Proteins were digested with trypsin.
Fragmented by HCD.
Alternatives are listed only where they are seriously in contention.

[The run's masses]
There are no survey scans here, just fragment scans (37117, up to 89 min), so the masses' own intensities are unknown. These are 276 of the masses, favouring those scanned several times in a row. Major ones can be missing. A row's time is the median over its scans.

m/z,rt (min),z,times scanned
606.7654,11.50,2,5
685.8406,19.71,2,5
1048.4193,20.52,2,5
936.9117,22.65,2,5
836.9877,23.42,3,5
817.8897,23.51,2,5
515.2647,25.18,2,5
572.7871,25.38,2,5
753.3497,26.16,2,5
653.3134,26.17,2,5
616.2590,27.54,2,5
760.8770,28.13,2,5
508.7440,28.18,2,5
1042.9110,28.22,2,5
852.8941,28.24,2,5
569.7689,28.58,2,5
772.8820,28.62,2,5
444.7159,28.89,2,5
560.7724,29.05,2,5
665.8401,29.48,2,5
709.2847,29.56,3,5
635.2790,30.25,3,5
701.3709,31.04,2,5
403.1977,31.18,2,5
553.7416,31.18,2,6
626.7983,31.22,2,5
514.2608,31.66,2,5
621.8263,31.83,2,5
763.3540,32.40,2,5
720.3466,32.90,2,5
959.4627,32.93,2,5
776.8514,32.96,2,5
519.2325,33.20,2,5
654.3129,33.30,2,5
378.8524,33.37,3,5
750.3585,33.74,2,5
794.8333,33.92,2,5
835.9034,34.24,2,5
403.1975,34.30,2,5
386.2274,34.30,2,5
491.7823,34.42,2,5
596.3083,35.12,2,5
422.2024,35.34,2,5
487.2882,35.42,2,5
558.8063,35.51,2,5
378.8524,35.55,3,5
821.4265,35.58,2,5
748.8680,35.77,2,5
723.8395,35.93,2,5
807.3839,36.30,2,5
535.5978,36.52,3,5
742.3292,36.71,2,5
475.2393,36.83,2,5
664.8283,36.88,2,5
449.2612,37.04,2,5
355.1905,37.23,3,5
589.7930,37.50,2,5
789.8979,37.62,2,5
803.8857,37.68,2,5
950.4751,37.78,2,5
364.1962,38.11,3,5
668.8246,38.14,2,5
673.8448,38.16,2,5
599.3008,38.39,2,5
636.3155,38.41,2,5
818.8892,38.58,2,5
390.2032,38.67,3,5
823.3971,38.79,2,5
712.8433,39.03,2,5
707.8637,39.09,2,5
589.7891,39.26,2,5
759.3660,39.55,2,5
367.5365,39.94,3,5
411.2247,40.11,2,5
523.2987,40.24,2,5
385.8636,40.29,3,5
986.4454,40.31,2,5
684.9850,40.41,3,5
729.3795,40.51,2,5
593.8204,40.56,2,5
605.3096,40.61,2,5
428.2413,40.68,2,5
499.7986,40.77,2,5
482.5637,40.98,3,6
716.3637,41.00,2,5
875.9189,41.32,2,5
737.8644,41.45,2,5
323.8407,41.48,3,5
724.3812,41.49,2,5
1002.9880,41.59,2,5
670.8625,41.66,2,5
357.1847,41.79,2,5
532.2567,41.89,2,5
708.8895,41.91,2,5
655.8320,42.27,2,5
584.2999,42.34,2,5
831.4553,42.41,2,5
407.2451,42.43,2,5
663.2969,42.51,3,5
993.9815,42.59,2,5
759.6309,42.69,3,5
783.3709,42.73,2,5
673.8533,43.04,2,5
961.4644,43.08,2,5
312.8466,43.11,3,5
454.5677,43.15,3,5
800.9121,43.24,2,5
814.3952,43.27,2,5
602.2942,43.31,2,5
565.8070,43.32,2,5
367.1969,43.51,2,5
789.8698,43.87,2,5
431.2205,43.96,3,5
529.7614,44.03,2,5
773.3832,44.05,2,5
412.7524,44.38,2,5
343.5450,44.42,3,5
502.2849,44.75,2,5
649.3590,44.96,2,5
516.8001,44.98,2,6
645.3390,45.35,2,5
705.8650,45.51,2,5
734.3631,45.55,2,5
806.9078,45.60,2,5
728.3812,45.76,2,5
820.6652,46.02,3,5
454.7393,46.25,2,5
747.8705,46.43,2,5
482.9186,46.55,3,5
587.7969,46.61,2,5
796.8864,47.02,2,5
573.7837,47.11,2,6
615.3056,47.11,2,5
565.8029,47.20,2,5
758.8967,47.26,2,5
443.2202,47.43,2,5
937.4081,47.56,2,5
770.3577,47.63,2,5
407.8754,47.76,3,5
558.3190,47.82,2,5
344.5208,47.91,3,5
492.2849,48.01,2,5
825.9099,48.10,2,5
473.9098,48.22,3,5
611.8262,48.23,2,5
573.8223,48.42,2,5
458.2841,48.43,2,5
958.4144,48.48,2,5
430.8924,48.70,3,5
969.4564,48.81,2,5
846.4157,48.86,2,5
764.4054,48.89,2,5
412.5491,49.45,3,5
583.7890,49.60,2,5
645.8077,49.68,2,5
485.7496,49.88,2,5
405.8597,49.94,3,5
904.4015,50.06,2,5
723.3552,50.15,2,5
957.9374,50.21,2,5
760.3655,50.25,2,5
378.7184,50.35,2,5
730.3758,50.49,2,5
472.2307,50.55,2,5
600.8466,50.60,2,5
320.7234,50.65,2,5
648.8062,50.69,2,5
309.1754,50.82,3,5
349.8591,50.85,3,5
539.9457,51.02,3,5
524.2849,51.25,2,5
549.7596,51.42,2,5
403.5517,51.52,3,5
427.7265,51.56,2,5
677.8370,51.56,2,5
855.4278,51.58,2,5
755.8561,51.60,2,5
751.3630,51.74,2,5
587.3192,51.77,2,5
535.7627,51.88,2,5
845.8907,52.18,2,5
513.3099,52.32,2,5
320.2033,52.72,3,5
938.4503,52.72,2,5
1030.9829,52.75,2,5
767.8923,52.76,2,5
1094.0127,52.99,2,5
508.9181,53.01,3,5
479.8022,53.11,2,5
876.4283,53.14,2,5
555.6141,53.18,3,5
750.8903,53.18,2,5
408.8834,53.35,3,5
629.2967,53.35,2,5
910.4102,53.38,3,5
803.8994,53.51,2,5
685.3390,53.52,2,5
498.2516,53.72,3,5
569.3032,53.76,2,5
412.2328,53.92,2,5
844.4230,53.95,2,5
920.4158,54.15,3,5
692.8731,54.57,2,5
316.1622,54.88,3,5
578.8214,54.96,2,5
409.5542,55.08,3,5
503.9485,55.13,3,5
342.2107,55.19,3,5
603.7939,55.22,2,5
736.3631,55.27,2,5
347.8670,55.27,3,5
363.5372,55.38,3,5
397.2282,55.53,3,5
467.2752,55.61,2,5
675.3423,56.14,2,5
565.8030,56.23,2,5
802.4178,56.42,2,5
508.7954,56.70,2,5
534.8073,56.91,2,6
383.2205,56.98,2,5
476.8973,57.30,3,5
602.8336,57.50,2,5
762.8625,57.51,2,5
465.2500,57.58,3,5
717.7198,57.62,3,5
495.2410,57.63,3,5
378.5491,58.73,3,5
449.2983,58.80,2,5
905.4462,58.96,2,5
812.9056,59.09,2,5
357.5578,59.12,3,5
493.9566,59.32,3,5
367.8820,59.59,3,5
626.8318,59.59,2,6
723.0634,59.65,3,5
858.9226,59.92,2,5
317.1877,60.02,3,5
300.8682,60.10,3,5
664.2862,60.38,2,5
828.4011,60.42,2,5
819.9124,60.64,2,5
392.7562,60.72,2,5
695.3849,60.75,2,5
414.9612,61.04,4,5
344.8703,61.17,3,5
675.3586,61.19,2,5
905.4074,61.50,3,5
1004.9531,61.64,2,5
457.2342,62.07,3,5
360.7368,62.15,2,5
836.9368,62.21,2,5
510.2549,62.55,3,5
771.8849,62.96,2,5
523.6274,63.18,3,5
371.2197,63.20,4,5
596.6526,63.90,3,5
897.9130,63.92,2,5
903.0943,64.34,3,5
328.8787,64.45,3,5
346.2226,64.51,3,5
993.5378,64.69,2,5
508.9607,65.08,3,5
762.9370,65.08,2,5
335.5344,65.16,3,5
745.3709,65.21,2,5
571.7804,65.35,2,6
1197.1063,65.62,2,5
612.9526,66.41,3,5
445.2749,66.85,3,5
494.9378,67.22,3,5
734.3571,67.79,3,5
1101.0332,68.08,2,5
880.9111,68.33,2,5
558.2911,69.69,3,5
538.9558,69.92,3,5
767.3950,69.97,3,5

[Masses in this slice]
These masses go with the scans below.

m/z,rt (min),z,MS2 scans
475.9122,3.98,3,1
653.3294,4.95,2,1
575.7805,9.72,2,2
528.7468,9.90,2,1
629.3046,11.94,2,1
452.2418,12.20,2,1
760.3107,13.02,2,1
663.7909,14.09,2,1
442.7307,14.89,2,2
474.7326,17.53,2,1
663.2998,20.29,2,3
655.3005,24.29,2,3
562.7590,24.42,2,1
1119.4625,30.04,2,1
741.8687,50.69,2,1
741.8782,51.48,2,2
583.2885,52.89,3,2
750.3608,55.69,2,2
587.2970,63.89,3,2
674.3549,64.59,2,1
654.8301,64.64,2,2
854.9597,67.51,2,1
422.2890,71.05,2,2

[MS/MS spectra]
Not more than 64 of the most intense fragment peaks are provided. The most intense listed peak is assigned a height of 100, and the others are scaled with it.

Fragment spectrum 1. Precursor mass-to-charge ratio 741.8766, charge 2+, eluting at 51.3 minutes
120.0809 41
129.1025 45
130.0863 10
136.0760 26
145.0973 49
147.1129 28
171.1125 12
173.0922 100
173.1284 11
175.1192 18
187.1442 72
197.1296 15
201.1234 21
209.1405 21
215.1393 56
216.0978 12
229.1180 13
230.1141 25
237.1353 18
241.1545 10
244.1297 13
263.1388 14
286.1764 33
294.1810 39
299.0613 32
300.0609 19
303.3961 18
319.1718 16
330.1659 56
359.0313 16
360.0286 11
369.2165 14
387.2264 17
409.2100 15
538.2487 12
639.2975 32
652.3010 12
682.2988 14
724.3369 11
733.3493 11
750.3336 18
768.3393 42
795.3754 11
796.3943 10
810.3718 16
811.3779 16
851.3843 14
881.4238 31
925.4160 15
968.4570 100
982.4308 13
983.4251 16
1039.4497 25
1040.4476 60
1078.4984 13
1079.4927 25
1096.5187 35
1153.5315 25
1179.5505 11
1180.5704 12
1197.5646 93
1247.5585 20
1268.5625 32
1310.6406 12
Putative IDs:
1. TAITQSIETEDFK 0.90
Annotated peaks:
y1	147.1129
y2	294.1810
y3	409.2100
y4	538.2487
y5	639.2975
y6	768.3393
y7	881.4238
y8	968.4570
y9	1096.5187
y10	1197.5646
y11	1310.6406
b2	173.0922
b3	286.1764
b4	387.2264
y1-H2O	129.1025
y1-NH3	130.0863
y6-H2O	750.3336
y9-H2O	1078.4984
y9-NH3	1079.4927
y10-H2O	1179.5505
b4-H2O	369.2165
a2	145.0973
precursor-NH3++	733.3493
int(SI-CO)	173.1284
int(SI)	201.1234
int(QS)	216.0978
int(TQ)	230.1141
imm. F	120.0809
Apparently also in the isolation window: TLDLGGDSAAFDSGR (2+, m/z 741.35): y1 175.1192, b2 215.1393, y3 319.1718, b3 330.1659, y6 652.3010, y8 810.3718, y11 1039.4497

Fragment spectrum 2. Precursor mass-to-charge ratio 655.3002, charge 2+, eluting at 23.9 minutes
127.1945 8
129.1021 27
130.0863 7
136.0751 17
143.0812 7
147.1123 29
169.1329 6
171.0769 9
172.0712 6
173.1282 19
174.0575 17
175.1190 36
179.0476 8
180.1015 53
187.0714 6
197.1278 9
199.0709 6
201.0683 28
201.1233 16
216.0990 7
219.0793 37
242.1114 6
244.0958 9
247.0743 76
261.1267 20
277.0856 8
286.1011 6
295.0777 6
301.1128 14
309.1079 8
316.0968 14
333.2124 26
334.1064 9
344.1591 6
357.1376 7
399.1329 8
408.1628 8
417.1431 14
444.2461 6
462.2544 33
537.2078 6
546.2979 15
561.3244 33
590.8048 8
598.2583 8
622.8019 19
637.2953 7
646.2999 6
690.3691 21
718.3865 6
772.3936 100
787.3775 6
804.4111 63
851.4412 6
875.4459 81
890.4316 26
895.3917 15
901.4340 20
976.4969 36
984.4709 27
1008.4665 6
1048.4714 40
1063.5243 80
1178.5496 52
Putative IDs:
1. MDSTANEVESVK 0.99
Annotated peaks:
y1	147.1123
y3	333.2124
y4	462.2544
y5	561.3244
y6	690.3691
y7	804.4111
y8	875.4459
y9	976.4969
y10	1063.5243
y11	1178.5496
b2	247.0743
b3	334.1064
y1-H2O	129.1021
y1-NH3	130.0863
y4-H2O	444.2461
y7-NH3	787.3775
b3-H2O	316.0968
b4-H2O	417.1431
a2	219.0793
precursor-H2O++	646.2999

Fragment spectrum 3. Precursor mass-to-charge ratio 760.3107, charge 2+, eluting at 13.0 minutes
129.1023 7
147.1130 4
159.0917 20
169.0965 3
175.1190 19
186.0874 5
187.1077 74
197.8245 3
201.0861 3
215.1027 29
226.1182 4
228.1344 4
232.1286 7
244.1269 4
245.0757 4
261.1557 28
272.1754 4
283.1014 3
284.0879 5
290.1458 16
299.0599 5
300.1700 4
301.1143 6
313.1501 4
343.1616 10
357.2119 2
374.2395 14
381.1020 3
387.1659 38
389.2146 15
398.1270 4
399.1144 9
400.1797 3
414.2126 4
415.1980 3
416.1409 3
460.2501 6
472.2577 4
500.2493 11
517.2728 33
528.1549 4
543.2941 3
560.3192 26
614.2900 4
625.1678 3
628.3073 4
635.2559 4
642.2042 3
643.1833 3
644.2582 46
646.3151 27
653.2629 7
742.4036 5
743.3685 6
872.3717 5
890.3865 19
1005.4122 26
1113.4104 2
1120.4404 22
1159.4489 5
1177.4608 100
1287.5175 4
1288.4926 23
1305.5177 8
Putative IDs:
1. DVQGDDEDEGAVDR 0.99
Annotated peaks:
y1	175.1190
y2	290.1458
y3	389.2146
y4	460.2501
y5	517.2728
y6	646.3151
y8	890.3865
y9	1005.4122
y10	1120.4404
y11	1177.4608
y12	1305.5177
y12++	653.2629
b2	215.1027
b3	343.1616
b4	400.1797
y5-NH3	500.2493
y6-H2O	628.3073
y8-H2O	872.3717
y11-H2O	1159.4489
y12-H2O	1287.5175
y12-NH3	1288.4926
y12-H2O++	644.2582
a2	187.1077
int(QG)	186.0874
int(VQ)	228.1344
int(DE)	245.0757
int(QGD)	301.1143
int(QGDD)	416.1409

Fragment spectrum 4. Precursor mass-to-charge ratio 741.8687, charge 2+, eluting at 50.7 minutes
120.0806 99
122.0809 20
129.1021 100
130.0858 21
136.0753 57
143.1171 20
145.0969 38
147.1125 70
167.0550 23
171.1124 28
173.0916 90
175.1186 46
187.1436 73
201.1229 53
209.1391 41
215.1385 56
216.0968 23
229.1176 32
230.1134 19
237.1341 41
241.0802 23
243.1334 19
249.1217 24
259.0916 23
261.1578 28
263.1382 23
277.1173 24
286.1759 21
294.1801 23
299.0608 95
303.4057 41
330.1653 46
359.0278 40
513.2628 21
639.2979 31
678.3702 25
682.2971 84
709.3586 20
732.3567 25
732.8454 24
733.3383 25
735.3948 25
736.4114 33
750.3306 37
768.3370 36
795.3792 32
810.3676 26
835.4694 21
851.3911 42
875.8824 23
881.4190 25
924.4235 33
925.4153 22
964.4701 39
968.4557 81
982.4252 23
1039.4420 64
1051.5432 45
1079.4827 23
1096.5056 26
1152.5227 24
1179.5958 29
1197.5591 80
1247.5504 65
The same precursor as scan 1. Recurring here: scan 1's y1, y2, y5, y6, y7, y8, y9 and y10.
Putative IDs:
1. TAITQSIETEDFK 0.99
Annotated peaks:
y1	147.1125
y2	294.1801
y5	639.2979
y6	768.3370
y7	881.4190
y8	968.4557
y9	1096.5056
y10	1197.5591
b2	173.0916
b3	286.1759
y1-H2O	129.1021
y1-NH3	130.0858
y6-H2O	750.3306
y9-NH3	1079.4827
a2	145.0969
int(SIE)	330.1653
imm. F	120.0806

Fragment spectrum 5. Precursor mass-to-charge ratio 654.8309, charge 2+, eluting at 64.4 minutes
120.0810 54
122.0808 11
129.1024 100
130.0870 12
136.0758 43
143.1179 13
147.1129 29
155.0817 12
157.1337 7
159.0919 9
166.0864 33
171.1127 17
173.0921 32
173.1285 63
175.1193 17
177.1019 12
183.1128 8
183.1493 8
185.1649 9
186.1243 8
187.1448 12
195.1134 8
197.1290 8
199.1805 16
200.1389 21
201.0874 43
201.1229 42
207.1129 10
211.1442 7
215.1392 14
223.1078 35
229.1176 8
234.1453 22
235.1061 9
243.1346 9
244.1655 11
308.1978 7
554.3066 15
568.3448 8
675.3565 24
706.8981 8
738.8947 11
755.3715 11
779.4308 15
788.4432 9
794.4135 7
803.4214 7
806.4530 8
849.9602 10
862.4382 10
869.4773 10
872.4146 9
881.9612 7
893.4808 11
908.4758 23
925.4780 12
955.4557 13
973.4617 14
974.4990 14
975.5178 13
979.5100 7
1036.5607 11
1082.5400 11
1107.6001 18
Putative IDs:
1. AEEGKPM[Oxidation]LTIGF 0.95
Annotated peaks:
y1	166.0864
y2	223.1078
y7	794.4135
b2	201.0874
b8	872.4146
b9	973.4617
b9-H2O	955.4557
a2	173.0921
imm. F	120.0810

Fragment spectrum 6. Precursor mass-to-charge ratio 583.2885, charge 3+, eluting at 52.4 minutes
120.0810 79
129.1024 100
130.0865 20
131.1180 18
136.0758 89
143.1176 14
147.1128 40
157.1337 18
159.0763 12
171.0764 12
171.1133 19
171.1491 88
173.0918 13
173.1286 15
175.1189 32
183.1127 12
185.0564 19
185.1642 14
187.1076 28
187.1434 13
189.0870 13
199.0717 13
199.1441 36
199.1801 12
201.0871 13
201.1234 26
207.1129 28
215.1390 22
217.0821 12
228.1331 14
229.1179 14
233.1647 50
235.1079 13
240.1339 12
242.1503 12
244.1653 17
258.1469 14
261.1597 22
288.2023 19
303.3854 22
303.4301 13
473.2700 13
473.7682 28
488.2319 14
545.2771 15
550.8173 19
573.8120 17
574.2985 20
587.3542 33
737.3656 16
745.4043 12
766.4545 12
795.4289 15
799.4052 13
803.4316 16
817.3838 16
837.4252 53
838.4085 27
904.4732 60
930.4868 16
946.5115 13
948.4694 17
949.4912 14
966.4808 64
Putative IDs:
1. LC[Carbamidomethyl]DVDEAEAKEQLAR at M+1 0.35
Annotated peaks:
y1	175.1189
y13++	737.3656
y14++	817.3838

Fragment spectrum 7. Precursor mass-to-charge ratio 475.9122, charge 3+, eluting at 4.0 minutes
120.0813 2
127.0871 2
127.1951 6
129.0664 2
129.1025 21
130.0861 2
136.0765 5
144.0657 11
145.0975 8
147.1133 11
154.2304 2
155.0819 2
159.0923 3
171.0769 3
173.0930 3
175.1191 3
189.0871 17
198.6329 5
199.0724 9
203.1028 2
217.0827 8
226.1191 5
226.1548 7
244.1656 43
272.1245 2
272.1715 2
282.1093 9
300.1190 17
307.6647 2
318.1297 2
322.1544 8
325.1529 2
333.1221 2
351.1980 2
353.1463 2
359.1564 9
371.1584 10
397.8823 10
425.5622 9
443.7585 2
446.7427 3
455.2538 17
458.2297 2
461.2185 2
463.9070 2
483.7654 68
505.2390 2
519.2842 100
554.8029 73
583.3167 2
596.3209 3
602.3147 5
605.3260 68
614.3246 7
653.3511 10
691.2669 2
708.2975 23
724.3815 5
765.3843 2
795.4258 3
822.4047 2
Putative IDs: unidentified

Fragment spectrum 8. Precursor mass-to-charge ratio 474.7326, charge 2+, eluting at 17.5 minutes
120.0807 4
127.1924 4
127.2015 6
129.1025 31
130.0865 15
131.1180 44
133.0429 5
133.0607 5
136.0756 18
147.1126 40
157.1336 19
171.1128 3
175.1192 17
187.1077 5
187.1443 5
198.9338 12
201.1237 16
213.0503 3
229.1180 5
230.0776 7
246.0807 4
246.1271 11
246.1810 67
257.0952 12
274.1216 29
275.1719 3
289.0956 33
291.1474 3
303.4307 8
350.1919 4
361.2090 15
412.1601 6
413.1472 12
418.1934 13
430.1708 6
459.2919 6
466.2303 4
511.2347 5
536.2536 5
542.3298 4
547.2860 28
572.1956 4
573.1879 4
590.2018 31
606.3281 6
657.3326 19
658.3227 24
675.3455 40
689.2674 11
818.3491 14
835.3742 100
Putative IDs:
1. IC[Carbamidomethyl]QWDVK 0.99
Annotated peaks:
y1	147.1126
y2	246.1810
y3	361.2090
y4	547.2860
y5	675.3455
y6	835.3742
y6++	418.1934
b2	274.1216
y1-H2O	129.1025
y1-NH3	130.0865
y5-H2O	657.3326
y5-NH3	658.3227
y6-NH3	818.3491
a2	246.1271
int(C[Carbamidomethyl]Q)	289.0956
int(QWD)	430.1708
int(C[Carbamidomethyl]QWD)	590.2018
imm. C(cam)	133.0429

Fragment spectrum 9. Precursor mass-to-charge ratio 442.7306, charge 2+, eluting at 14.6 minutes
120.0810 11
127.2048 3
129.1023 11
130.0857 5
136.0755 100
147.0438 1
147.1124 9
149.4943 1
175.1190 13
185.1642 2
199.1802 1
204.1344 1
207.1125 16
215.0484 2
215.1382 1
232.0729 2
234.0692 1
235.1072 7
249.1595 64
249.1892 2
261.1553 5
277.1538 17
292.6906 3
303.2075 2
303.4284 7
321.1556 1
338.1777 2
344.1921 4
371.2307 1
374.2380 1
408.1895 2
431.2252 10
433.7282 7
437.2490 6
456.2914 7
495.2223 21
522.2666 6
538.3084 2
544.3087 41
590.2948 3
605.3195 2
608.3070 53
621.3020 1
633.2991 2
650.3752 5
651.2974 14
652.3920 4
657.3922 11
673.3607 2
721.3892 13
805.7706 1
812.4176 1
Putative IDs:
1. YLLSM[Oxidation]GGK 0.99
Annotated peaks:
y1	147.1124
y2	204.1344
y3	261.1553
y4	408.1895
y5	495.2223
y6	608.3070
y7	721.3892
b2	277.1538
y1-H2O	129.1023
y1-NH3	130.0857
y4-CH4SO	344.1921
y5-CH4SO	431.2252
y6-CH4SO	544.3087
y6-H2O	590.2948
y7-CH4SO	657.3922
a2	249.1595
precursor-H2O++	433.7282
imm. Y	136.0755

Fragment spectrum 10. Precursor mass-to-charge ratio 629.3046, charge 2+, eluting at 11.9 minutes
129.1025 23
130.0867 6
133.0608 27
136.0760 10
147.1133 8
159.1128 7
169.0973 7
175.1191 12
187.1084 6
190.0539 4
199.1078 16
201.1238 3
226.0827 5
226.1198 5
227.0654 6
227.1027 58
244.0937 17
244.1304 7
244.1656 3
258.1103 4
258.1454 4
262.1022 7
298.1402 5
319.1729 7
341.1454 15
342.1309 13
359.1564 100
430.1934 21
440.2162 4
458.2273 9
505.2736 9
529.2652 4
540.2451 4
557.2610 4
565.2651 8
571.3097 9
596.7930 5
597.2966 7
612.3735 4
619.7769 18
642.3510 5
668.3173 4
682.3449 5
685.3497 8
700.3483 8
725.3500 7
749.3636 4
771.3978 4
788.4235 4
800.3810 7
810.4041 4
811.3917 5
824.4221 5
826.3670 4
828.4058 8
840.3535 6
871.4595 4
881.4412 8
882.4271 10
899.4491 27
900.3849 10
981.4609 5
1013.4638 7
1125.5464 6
Putative IDs:
1. VDKDLEQAPEN 0.99
Annotated peaks:
y1	133.0608
y2	262.1022
y3	359.1564
y4	430.1934
y7	800.3810
b4	458.2273
b5	571.3097
b6	700.3483
b7	828.4058
b8	899.4491
b10	1125.5464
y2-H2O	244.0937
y3-H2O	341.1454
y3-NH3	342.1309
y5-H2O	540.2451
b4-H2O	440.2162
b6-H2O	682.3449
b7-H2O	810.4041
b7-NH3	811.3917
b8-H2O	881.4412
b8-NH3	882.4271
a2	187.1084
int(AP)	169.0973
int(PE-CO)	199.1078
int(PE)	227.1027
int(DK)	244.1304
int(EQ)	258.1103
int(APE)	298.1402

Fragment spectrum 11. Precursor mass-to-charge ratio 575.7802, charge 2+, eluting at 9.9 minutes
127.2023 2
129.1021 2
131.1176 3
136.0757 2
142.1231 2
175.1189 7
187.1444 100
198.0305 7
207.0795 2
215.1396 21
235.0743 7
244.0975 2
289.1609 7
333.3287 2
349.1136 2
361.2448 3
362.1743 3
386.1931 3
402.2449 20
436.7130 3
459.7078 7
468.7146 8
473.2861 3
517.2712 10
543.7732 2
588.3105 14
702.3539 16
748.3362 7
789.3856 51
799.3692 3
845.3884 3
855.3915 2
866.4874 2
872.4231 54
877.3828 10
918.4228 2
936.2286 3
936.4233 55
Putative IDs:
1. TIM[Oxidation]SNADLNR 0.99
Annotated peaks:
y1	175.1189
y2	289.1609
y3	402.2449
y4	517.2712
y5	588.3105
y6	702.3539
y7	789.3856
y8	936.4233
y8++	468.7146
b2	215.1396
b3	362.1743
y7-H2O++	386.1931
y8-CH4SO	872.4231
y8-CH4SO++	436.7130
y8-H2O++	459.7078
a2	187.1444
int(M[Oxidation]S-CO)	207.0795
int(M[Oxidation]S)	235.0743

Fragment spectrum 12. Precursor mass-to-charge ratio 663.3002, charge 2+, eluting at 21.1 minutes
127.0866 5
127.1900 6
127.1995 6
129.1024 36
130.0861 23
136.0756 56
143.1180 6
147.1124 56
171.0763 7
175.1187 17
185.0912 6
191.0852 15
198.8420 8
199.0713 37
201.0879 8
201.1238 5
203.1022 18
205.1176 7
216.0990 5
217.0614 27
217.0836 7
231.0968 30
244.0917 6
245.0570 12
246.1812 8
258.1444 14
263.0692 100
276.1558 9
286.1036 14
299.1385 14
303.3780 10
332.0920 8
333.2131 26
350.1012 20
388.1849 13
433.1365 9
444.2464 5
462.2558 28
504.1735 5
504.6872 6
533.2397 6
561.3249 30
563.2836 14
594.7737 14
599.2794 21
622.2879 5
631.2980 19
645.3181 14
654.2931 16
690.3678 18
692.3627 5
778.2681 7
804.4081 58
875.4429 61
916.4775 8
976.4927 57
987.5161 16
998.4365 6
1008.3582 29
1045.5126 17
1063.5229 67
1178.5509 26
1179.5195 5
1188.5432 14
Compared with scan 2, the neutral mass is about 16.00 Da heavier. Shared peaks include that scan's y4, y5, y6, y7, y8, y9, y10 and y11. Moved by the same mass: that scan's b2 to 263.0692, b3 to 350.1012.
Putative IDs:
1. M[Oxidation]DSTANEVESVK 0.99
Annotated peaks:
y1	147.1124
y2	246.1812
y3	333.2131
y4	462.2558
y5	561.3249
y6	690.3678
y7	804.4081
y8	875.4429
y9	976.4927
y10	1063.5229
y11	1178.5509
b2	263.0692
b3	350.1012
y1-H2O	129.1024
y1-NH3	130.0861
y4-H2O	444.2464
y10-H2O	1045.5126
b2-CH4SO	199.0713
b2-H2O	245.0570
b3-CH4SO	286.1036
b3-H2O	332.0920
b4-H2O	433.1365
b5-H2O	504.1735
precursor-CH4SO++	631.2980
precursor-H2O++	654.2931
int(NE-CO)	216.0990
int(ES)	217.0836
int(NE)	244.0917

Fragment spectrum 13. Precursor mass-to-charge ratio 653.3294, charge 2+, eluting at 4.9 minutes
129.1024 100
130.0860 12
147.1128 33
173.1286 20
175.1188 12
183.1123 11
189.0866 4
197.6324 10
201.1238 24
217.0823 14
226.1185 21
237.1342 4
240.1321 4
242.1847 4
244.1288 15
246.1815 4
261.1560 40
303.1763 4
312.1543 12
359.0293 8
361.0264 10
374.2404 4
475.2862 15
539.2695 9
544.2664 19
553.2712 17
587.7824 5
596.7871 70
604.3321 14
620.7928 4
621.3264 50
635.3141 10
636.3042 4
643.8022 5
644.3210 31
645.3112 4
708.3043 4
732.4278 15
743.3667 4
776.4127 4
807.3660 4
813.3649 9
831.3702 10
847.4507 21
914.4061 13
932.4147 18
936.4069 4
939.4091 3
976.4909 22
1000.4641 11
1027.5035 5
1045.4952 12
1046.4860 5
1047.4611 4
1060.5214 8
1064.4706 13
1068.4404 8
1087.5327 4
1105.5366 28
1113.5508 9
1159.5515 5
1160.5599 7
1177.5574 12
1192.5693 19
Putative IDs:
1. LSEEDKETINK 0.99
Annotated peaks:
y1	147.1128
y2	261.1560
y3	374.2404
y4	475.2862
y5	604.3321
y6	732.4278
y7	847.4507
y8	976.4909
y9	1105.5366
y9++	553.2712
y10	1192.5693
y10++	596.7871
b2	201.1238
b7	831.3702
b8	932.4147
b9	1045.4952
b10	1159.5515
y1-H2O	129.1024
y1-NH3	130.0860
y2-NH3	244.1288
y9-H2O	1087.5327
y9-H2O++	544.2664
y10-H2O++	587.7824
b2-H2O	183.1123
b3-H2O	312.1543
b7-H2O	813.3649
b8-H2O	914.4061
b9-H2O	1027.5035
a2	173.1286
precursor-H2O++	644.3210
int(SE-CO)	189.0866
int(SE)	217.0823

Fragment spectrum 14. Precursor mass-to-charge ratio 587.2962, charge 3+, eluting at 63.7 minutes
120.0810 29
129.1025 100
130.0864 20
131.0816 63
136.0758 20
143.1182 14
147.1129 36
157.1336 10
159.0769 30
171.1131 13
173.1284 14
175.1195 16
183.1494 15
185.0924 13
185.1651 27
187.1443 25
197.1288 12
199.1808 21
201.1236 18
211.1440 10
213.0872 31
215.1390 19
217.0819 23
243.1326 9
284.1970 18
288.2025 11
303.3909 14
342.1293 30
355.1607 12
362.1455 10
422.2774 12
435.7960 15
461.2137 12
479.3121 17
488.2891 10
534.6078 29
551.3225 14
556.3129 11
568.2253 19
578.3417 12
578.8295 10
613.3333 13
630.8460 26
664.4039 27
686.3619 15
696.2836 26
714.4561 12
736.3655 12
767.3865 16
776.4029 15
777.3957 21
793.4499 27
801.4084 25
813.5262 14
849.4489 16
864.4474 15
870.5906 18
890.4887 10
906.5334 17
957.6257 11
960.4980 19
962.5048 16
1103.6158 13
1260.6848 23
Putative IDs:
1. SAPDEPEQLELEFKK 0.99
Annotated peaks:
y1	147.1129
y3	422.2774
y4	551.3225
y5	664.4039
y6	793.4499
y7	906.5334
y10	1260.6848
y10++	630.8460
y13++	801.4084
y13+++	534.6078
b2	159.0769
y1-H2O	129.1025
y1-NH3	130.0864
y11-H2O++	686.3619
a2	131.0816
int(PDE)	342.1293
int(PEQ)	355.1607
int(PDEPE)	568.2253
int(PDEPEQ)	696.2836
imm. F	120.0810

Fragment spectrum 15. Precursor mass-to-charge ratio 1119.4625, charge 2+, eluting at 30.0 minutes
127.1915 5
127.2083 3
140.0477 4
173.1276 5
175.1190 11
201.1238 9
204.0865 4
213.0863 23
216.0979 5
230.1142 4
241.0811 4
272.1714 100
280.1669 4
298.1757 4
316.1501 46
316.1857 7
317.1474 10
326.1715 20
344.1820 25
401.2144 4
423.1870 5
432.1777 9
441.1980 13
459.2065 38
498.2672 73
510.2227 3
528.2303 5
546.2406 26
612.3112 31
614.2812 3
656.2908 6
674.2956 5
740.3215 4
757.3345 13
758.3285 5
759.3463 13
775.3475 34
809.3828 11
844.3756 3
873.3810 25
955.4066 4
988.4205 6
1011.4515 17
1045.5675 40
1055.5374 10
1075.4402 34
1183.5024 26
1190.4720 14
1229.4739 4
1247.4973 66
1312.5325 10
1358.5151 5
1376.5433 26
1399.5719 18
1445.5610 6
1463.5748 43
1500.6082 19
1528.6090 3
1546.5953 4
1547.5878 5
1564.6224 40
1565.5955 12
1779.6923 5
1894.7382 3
Putative IDs:
1. [Acetyl]-TSLDSQTSEGDSDNM[Oxidation]NPEPR 0.99
Annotated peaks:
y1	175.1190
y2	272.1714
y3	401.2144
y4	498.2672
y5	612.3112
y6	759.3463
y7	873.3810
y8	988.4205
y9	1075.4402
y10	1190.4720
y11	1247.4973
y12	1376.5433
y13	1463.5748
y14	1564.6224
y16	1779.6923
y17	1894.7382
b3	344.1820
b4	459.2065
b5	546.2406
b6	674.2956
b7	775.3475
y9-CH4SO	1011.4515
y11-CH4SO	1183.5024
y11-H2O	1229.4739
y12-CH4SO	1312.5325
y12-H2O	1358.5151
y13-CH4SO	1399.5719
y13-H2O	1445.5610
y14-H2O	1546.5953
y14-NH3	1547.5878
b2-H2O	213.0863
b3-H2O	326.1715
b4-H2O	441.1980
b5-H2O	528.2303
b6-H2O	656.2908
b7-H2O	757.3345
b7-NH3	758.3285
b8-H2O	844.3756
a3	316.1857
int(SL-CO)	173.1276
int(SL)	201.1238
int(SQ)	216.0979
int(QT)	230.1142
int(SLD)	316.1501
int(SQT)	317.1474

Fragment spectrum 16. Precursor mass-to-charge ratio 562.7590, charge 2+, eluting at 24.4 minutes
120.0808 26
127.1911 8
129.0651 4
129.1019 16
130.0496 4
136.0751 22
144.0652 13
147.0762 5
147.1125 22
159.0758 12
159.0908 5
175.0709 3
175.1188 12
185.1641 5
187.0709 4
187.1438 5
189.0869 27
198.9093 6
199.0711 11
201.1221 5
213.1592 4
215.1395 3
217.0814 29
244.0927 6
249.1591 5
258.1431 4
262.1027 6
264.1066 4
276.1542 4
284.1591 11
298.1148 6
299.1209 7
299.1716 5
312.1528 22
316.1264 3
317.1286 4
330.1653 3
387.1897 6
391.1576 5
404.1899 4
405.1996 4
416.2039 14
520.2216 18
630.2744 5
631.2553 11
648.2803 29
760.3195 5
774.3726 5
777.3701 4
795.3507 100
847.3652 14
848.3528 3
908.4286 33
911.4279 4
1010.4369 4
Putative IDs:
1. DTIFQDEEK 0.99
Annotated peaks:
y1	147.1125
y2	276.1542
y3	405.1996
y4	520.2216
y5	648.2803
y6	795.3507
y7	908.4286
b2	217.0814
b3	330.1653
y1-H2O	129.1019
y2-H2O	258.1431
y3-H2O	387.1897
y5-H2O	630.2744
y5-NH3	631.2553
y5-NH3++	316.1264
b2-H2O	199.0711
b3-H2O	312.1528
a2	189.0869
int(TI-CO)	187.1438
int(TI)	215.1395
int(QD)	244.0927
int(FQD)	391.1576
imm. F	120.0808

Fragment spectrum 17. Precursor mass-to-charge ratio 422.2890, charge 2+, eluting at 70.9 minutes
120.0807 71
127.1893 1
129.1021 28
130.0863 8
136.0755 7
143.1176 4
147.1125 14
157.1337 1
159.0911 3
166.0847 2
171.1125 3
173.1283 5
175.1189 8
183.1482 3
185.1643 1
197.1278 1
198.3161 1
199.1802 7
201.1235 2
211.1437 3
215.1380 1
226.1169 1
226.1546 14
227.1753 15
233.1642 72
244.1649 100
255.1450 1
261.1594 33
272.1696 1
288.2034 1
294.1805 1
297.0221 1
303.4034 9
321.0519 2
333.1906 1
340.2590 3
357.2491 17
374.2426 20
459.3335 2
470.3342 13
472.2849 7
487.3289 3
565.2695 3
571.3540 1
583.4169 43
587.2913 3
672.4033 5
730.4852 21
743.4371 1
Putative IDs:
1. LFILLPK 0.45
2. LFIIIPK 0.45
Mass alone cannot separate the I and L versions.
Annotated peaks under the best match:
y1	147.1125
y2	244.1649
y3	357.2491
y4	470.3342
y5	583.4169
y6	730.4852
b2	261.1594
b3	374.2426
b4	487.3289
y1-H2O	129.1021
y1-NH3	130.0863
y2-H2O	226.1546
a2	233.1642
a4	459.3335
int(LP-CO)	183.1482
int(IL-CO)	199.1802
int(LP)	211.1437
int(IL)	227.1753
int(ILL)	340.2590
imm. F	120.0807

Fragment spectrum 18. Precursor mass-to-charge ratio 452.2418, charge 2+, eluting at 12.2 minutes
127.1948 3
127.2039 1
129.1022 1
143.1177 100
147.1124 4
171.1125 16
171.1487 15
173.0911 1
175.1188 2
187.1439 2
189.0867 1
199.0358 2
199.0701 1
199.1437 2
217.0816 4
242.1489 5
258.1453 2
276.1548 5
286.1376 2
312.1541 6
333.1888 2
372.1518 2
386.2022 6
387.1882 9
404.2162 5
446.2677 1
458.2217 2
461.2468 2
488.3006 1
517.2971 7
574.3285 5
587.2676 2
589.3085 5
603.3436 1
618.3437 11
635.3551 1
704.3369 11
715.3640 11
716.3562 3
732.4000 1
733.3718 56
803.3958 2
Putative IDs:
1. GIDTLQEK 0.95
Annotated peaks:
y1	147.1124
y2	276.1548
y3	404.2162
y4	517.2971
y5	618.3437
y6	733.3718
b2	171.1125
b3	286.1376
b4	387.1882
y1-H2O	129.1022
y3-H2O	386.2022
y6-H2O	715.3640
a2	143.1177
a3	258.1453
int(DT-CO)	189.0867
int(DT-H2O)	199.0701
int(DT)	217.0816
int(LQ)	242.1489
int(DTLQ)	458.2217

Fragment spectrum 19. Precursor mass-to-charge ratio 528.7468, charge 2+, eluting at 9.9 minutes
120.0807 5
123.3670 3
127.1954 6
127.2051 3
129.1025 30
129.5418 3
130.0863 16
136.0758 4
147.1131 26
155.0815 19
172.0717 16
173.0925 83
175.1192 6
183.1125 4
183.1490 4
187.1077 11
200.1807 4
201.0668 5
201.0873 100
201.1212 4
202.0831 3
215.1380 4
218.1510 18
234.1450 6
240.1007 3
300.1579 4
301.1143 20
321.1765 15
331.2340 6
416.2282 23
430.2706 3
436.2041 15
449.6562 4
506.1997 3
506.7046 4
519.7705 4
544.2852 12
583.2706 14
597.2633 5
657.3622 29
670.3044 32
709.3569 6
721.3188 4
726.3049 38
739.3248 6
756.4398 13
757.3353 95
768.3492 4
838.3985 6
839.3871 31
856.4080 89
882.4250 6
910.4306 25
Putative IDs:
1. AEVSSFDSSK 0.99
Annotated peaks:
y1	147.1131
y2	234.1450
y3	321.1765
y4	436.2041
y5	583.2706
y6	670.3044
y7	757.3353
y8	856.4080
b2	201.0873
b3	300.1579
y1-H2O	129.1025
y1-NH3	130.0863
y7-H2O	739.3248
y8-H2O	838.3985
y8-NH3	839.3871
a2	173.0925
int(VS)	187.1077
imm. F	120.0807

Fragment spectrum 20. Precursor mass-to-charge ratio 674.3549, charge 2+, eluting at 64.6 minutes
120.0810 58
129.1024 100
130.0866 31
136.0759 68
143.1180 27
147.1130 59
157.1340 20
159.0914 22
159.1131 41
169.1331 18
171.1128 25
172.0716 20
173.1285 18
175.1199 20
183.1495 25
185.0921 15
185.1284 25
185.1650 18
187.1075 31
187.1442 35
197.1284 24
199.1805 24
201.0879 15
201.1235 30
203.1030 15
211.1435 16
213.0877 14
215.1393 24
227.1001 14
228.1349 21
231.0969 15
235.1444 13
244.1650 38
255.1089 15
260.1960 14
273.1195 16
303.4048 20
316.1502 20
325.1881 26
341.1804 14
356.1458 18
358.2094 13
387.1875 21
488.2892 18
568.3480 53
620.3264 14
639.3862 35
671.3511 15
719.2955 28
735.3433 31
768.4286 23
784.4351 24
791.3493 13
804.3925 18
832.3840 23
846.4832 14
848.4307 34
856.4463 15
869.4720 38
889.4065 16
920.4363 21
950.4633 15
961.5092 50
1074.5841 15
Putative IDs:
1. SVEALLDQVM[Oxidation]AR 0.99
Annotated peaks:
y1	175.1199
y5	620.3264
y6	735.3433
y7	848.4307
y8	961.5092
b2	187.1075
b3	316.1502
b4	387.1875
b8	856.4463
y6-CH4SO	671.3511
y7-CH4SO	784.4351
a2	159.1131

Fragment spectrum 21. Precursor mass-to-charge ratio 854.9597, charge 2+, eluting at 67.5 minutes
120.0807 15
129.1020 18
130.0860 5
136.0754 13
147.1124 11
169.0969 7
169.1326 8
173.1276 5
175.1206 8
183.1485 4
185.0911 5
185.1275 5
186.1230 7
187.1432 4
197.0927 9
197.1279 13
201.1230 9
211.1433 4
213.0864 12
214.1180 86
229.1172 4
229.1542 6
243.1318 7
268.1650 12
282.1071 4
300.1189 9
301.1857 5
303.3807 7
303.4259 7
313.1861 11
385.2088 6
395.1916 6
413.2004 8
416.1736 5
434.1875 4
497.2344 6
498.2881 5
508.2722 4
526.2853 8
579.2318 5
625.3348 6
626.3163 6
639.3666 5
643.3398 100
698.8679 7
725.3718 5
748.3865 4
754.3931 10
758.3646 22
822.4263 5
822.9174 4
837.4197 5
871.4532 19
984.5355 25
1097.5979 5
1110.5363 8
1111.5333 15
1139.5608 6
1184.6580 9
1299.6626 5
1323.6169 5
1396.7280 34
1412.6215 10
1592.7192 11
Putative IDs:
1. VNVPDSILLDPGDNIK 0.99
Annotated peaks:
y1	147.1124
y6	643.3398
y7	758.3646
y8	871.4532
y9	984.5355
y11	1184.6580
y13	1396.7280
y13++	698.8679
b2	214.1180
b3	313.1861
y1-H2O	129.1020
y1-NH3	130.0860
y6-H2O	625.3348
y6-NH3	626.3163
b2-NH3	197.0927
a2	186.1230
int(VP-CO)	169.1326
int(SI-CO)	173.1276
int(PD-CO)	185.0911
int(VP)	197.1279
int(SI)	201.1230
int(PD)	213.0864
int(LD)	229.1172
int(PDS-H2O)	282.1071
int(PDS)	300.1189
int(PDSI)	413.2004
int(PGDNI)	497.2344
int(PDSIL)	526.2853
int(PDSILL)	639.3666

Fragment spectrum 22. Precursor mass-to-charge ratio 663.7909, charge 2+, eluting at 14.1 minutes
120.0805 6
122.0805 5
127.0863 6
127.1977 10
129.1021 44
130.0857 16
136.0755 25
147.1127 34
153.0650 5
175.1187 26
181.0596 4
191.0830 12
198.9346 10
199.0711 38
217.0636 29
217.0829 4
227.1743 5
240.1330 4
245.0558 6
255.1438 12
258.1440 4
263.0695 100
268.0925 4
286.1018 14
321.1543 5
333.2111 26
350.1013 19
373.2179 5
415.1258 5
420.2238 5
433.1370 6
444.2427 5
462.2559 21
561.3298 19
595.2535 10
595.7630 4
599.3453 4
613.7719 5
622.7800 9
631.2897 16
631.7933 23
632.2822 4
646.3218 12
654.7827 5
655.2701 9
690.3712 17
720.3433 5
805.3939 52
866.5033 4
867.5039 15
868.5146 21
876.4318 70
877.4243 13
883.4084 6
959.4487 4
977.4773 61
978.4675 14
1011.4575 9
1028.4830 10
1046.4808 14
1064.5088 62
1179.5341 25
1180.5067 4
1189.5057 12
Against scan 12, the neutral mass is about 0.98 Da heavier. Recurring here: scan 12's b2, b3, y1, y3, y4, y5 and y6. Shifted by that mass: that scan's y7 to 805.3939, y8 to 876.4318, y9 to 977.4773, y10 to 1064.5088, y11 to 1179.5341.
Putative IDs:
1. M[Oxidation]DSTAN[Deamidated]EVESVK 0.99
Annotated peaks:
y1	147.1127
y3	333.2111
y4	462.2559
y5	561.3298
y6	690.3712
y7	805.3939
y8	876.4318
y9	977.4773
y10	1064.5088
y11	1179.5341
b2	263.0695
b3	350.1013
y1-H2O	129.1021
y1-NH3	130.0857
y4-H2O	444.2427
b2-CH4SO	199.0711
b2-H2O	245.0558
b3-CH4SO	286.1018
b4-H2O	433.1370
precursor-CH4SO++	631.7933
precursor-H2O++	654.7827
precursor-NH3++	655.2701
int(ES)	217.0829

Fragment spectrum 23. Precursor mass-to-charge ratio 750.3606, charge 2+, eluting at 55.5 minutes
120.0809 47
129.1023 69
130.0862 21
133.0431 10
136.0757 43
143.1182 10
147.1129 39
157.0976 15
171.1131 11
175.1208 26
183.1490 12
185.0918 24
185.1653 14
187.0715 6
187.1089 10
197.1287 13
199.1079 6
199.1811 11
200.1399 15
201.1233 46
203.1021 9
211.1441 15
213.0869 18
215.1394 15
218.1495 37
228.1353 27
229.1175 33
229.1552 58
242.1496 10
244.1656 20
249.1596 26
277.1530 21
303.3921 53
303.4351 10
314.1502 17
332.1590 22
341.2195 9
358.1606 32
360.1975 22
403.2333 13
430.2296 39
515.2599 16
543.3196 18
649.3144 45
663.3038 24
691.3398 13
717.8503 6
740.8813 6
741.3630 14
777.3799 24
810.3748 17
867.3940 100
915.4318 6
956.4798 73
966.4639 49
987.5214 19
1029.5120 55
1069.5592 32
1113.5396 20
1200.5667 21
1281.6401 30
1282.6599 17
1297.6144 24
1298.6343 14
Putative IDs:
1. TTPSFVGFTSDGQR 0.99
Annotated peaks:
y1	175.1208
y3	360.1975
y6	663.3038
y7	810.3748
y8	867.3940
y9	966.4639
y10	1113.5396
y11	1200.5667
y12	1297.6144
y12++	649.3144
b2	203.1021
b2-H2O	185.0918
precursor-H2O++	741.3630
int(PSF-H2O)	314.1502
int(PSF)	332.1590
imm. F	120.0809

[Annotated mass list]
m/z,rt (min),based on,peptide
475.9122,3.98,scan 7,unknown
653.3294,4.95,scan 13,LSEEDKETINK
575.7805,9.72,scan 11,TIM[Oxidation]SNADLNR
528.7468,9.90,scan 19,AEVSSFDSSK
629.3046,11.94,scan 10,VDKDLEQAPEN
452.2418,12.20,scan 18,GIDTLQEK
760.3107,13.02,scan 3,DVQGDDEDEGAVDR
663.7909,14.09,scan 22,M[Oxidation]DSTAN[Deamidated]EVESVK
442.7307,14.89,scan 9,YLLSM[Oxidation]GGK
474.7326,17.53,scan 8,IC[Carbamidomethyl]QWDVK
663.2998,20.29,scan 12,M[Oxidation]DSTANEVESVK
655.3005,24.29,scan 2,MDSTANEVESVK
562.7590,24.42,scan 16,DTIFQDEEK
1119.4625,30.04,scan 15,[Acetyl]-TSLDSQTSEGDSDNM[Oxidation]NPEPR
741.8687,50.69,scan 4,TAITQSIETEDFK
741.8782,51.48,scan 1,TAITQSIETEDFK
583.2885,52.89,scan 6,LC[Carbamidomethyl]DVDEAEAKEQLAR at M+1 (only a guess)
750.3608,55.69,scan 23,TTPSFVGFTSDGQR
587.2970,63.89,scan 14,SAPDEPEQLELEFKK
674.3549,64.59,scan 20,SVEALLDQVM[Oxidation]AR
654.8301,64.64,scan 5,AEEGKPM[Oxidation]LTIGF
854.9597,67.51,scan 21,VNVPDSILLDPGDNIK
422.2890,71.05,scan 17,LFILLPK (I or L uncertain)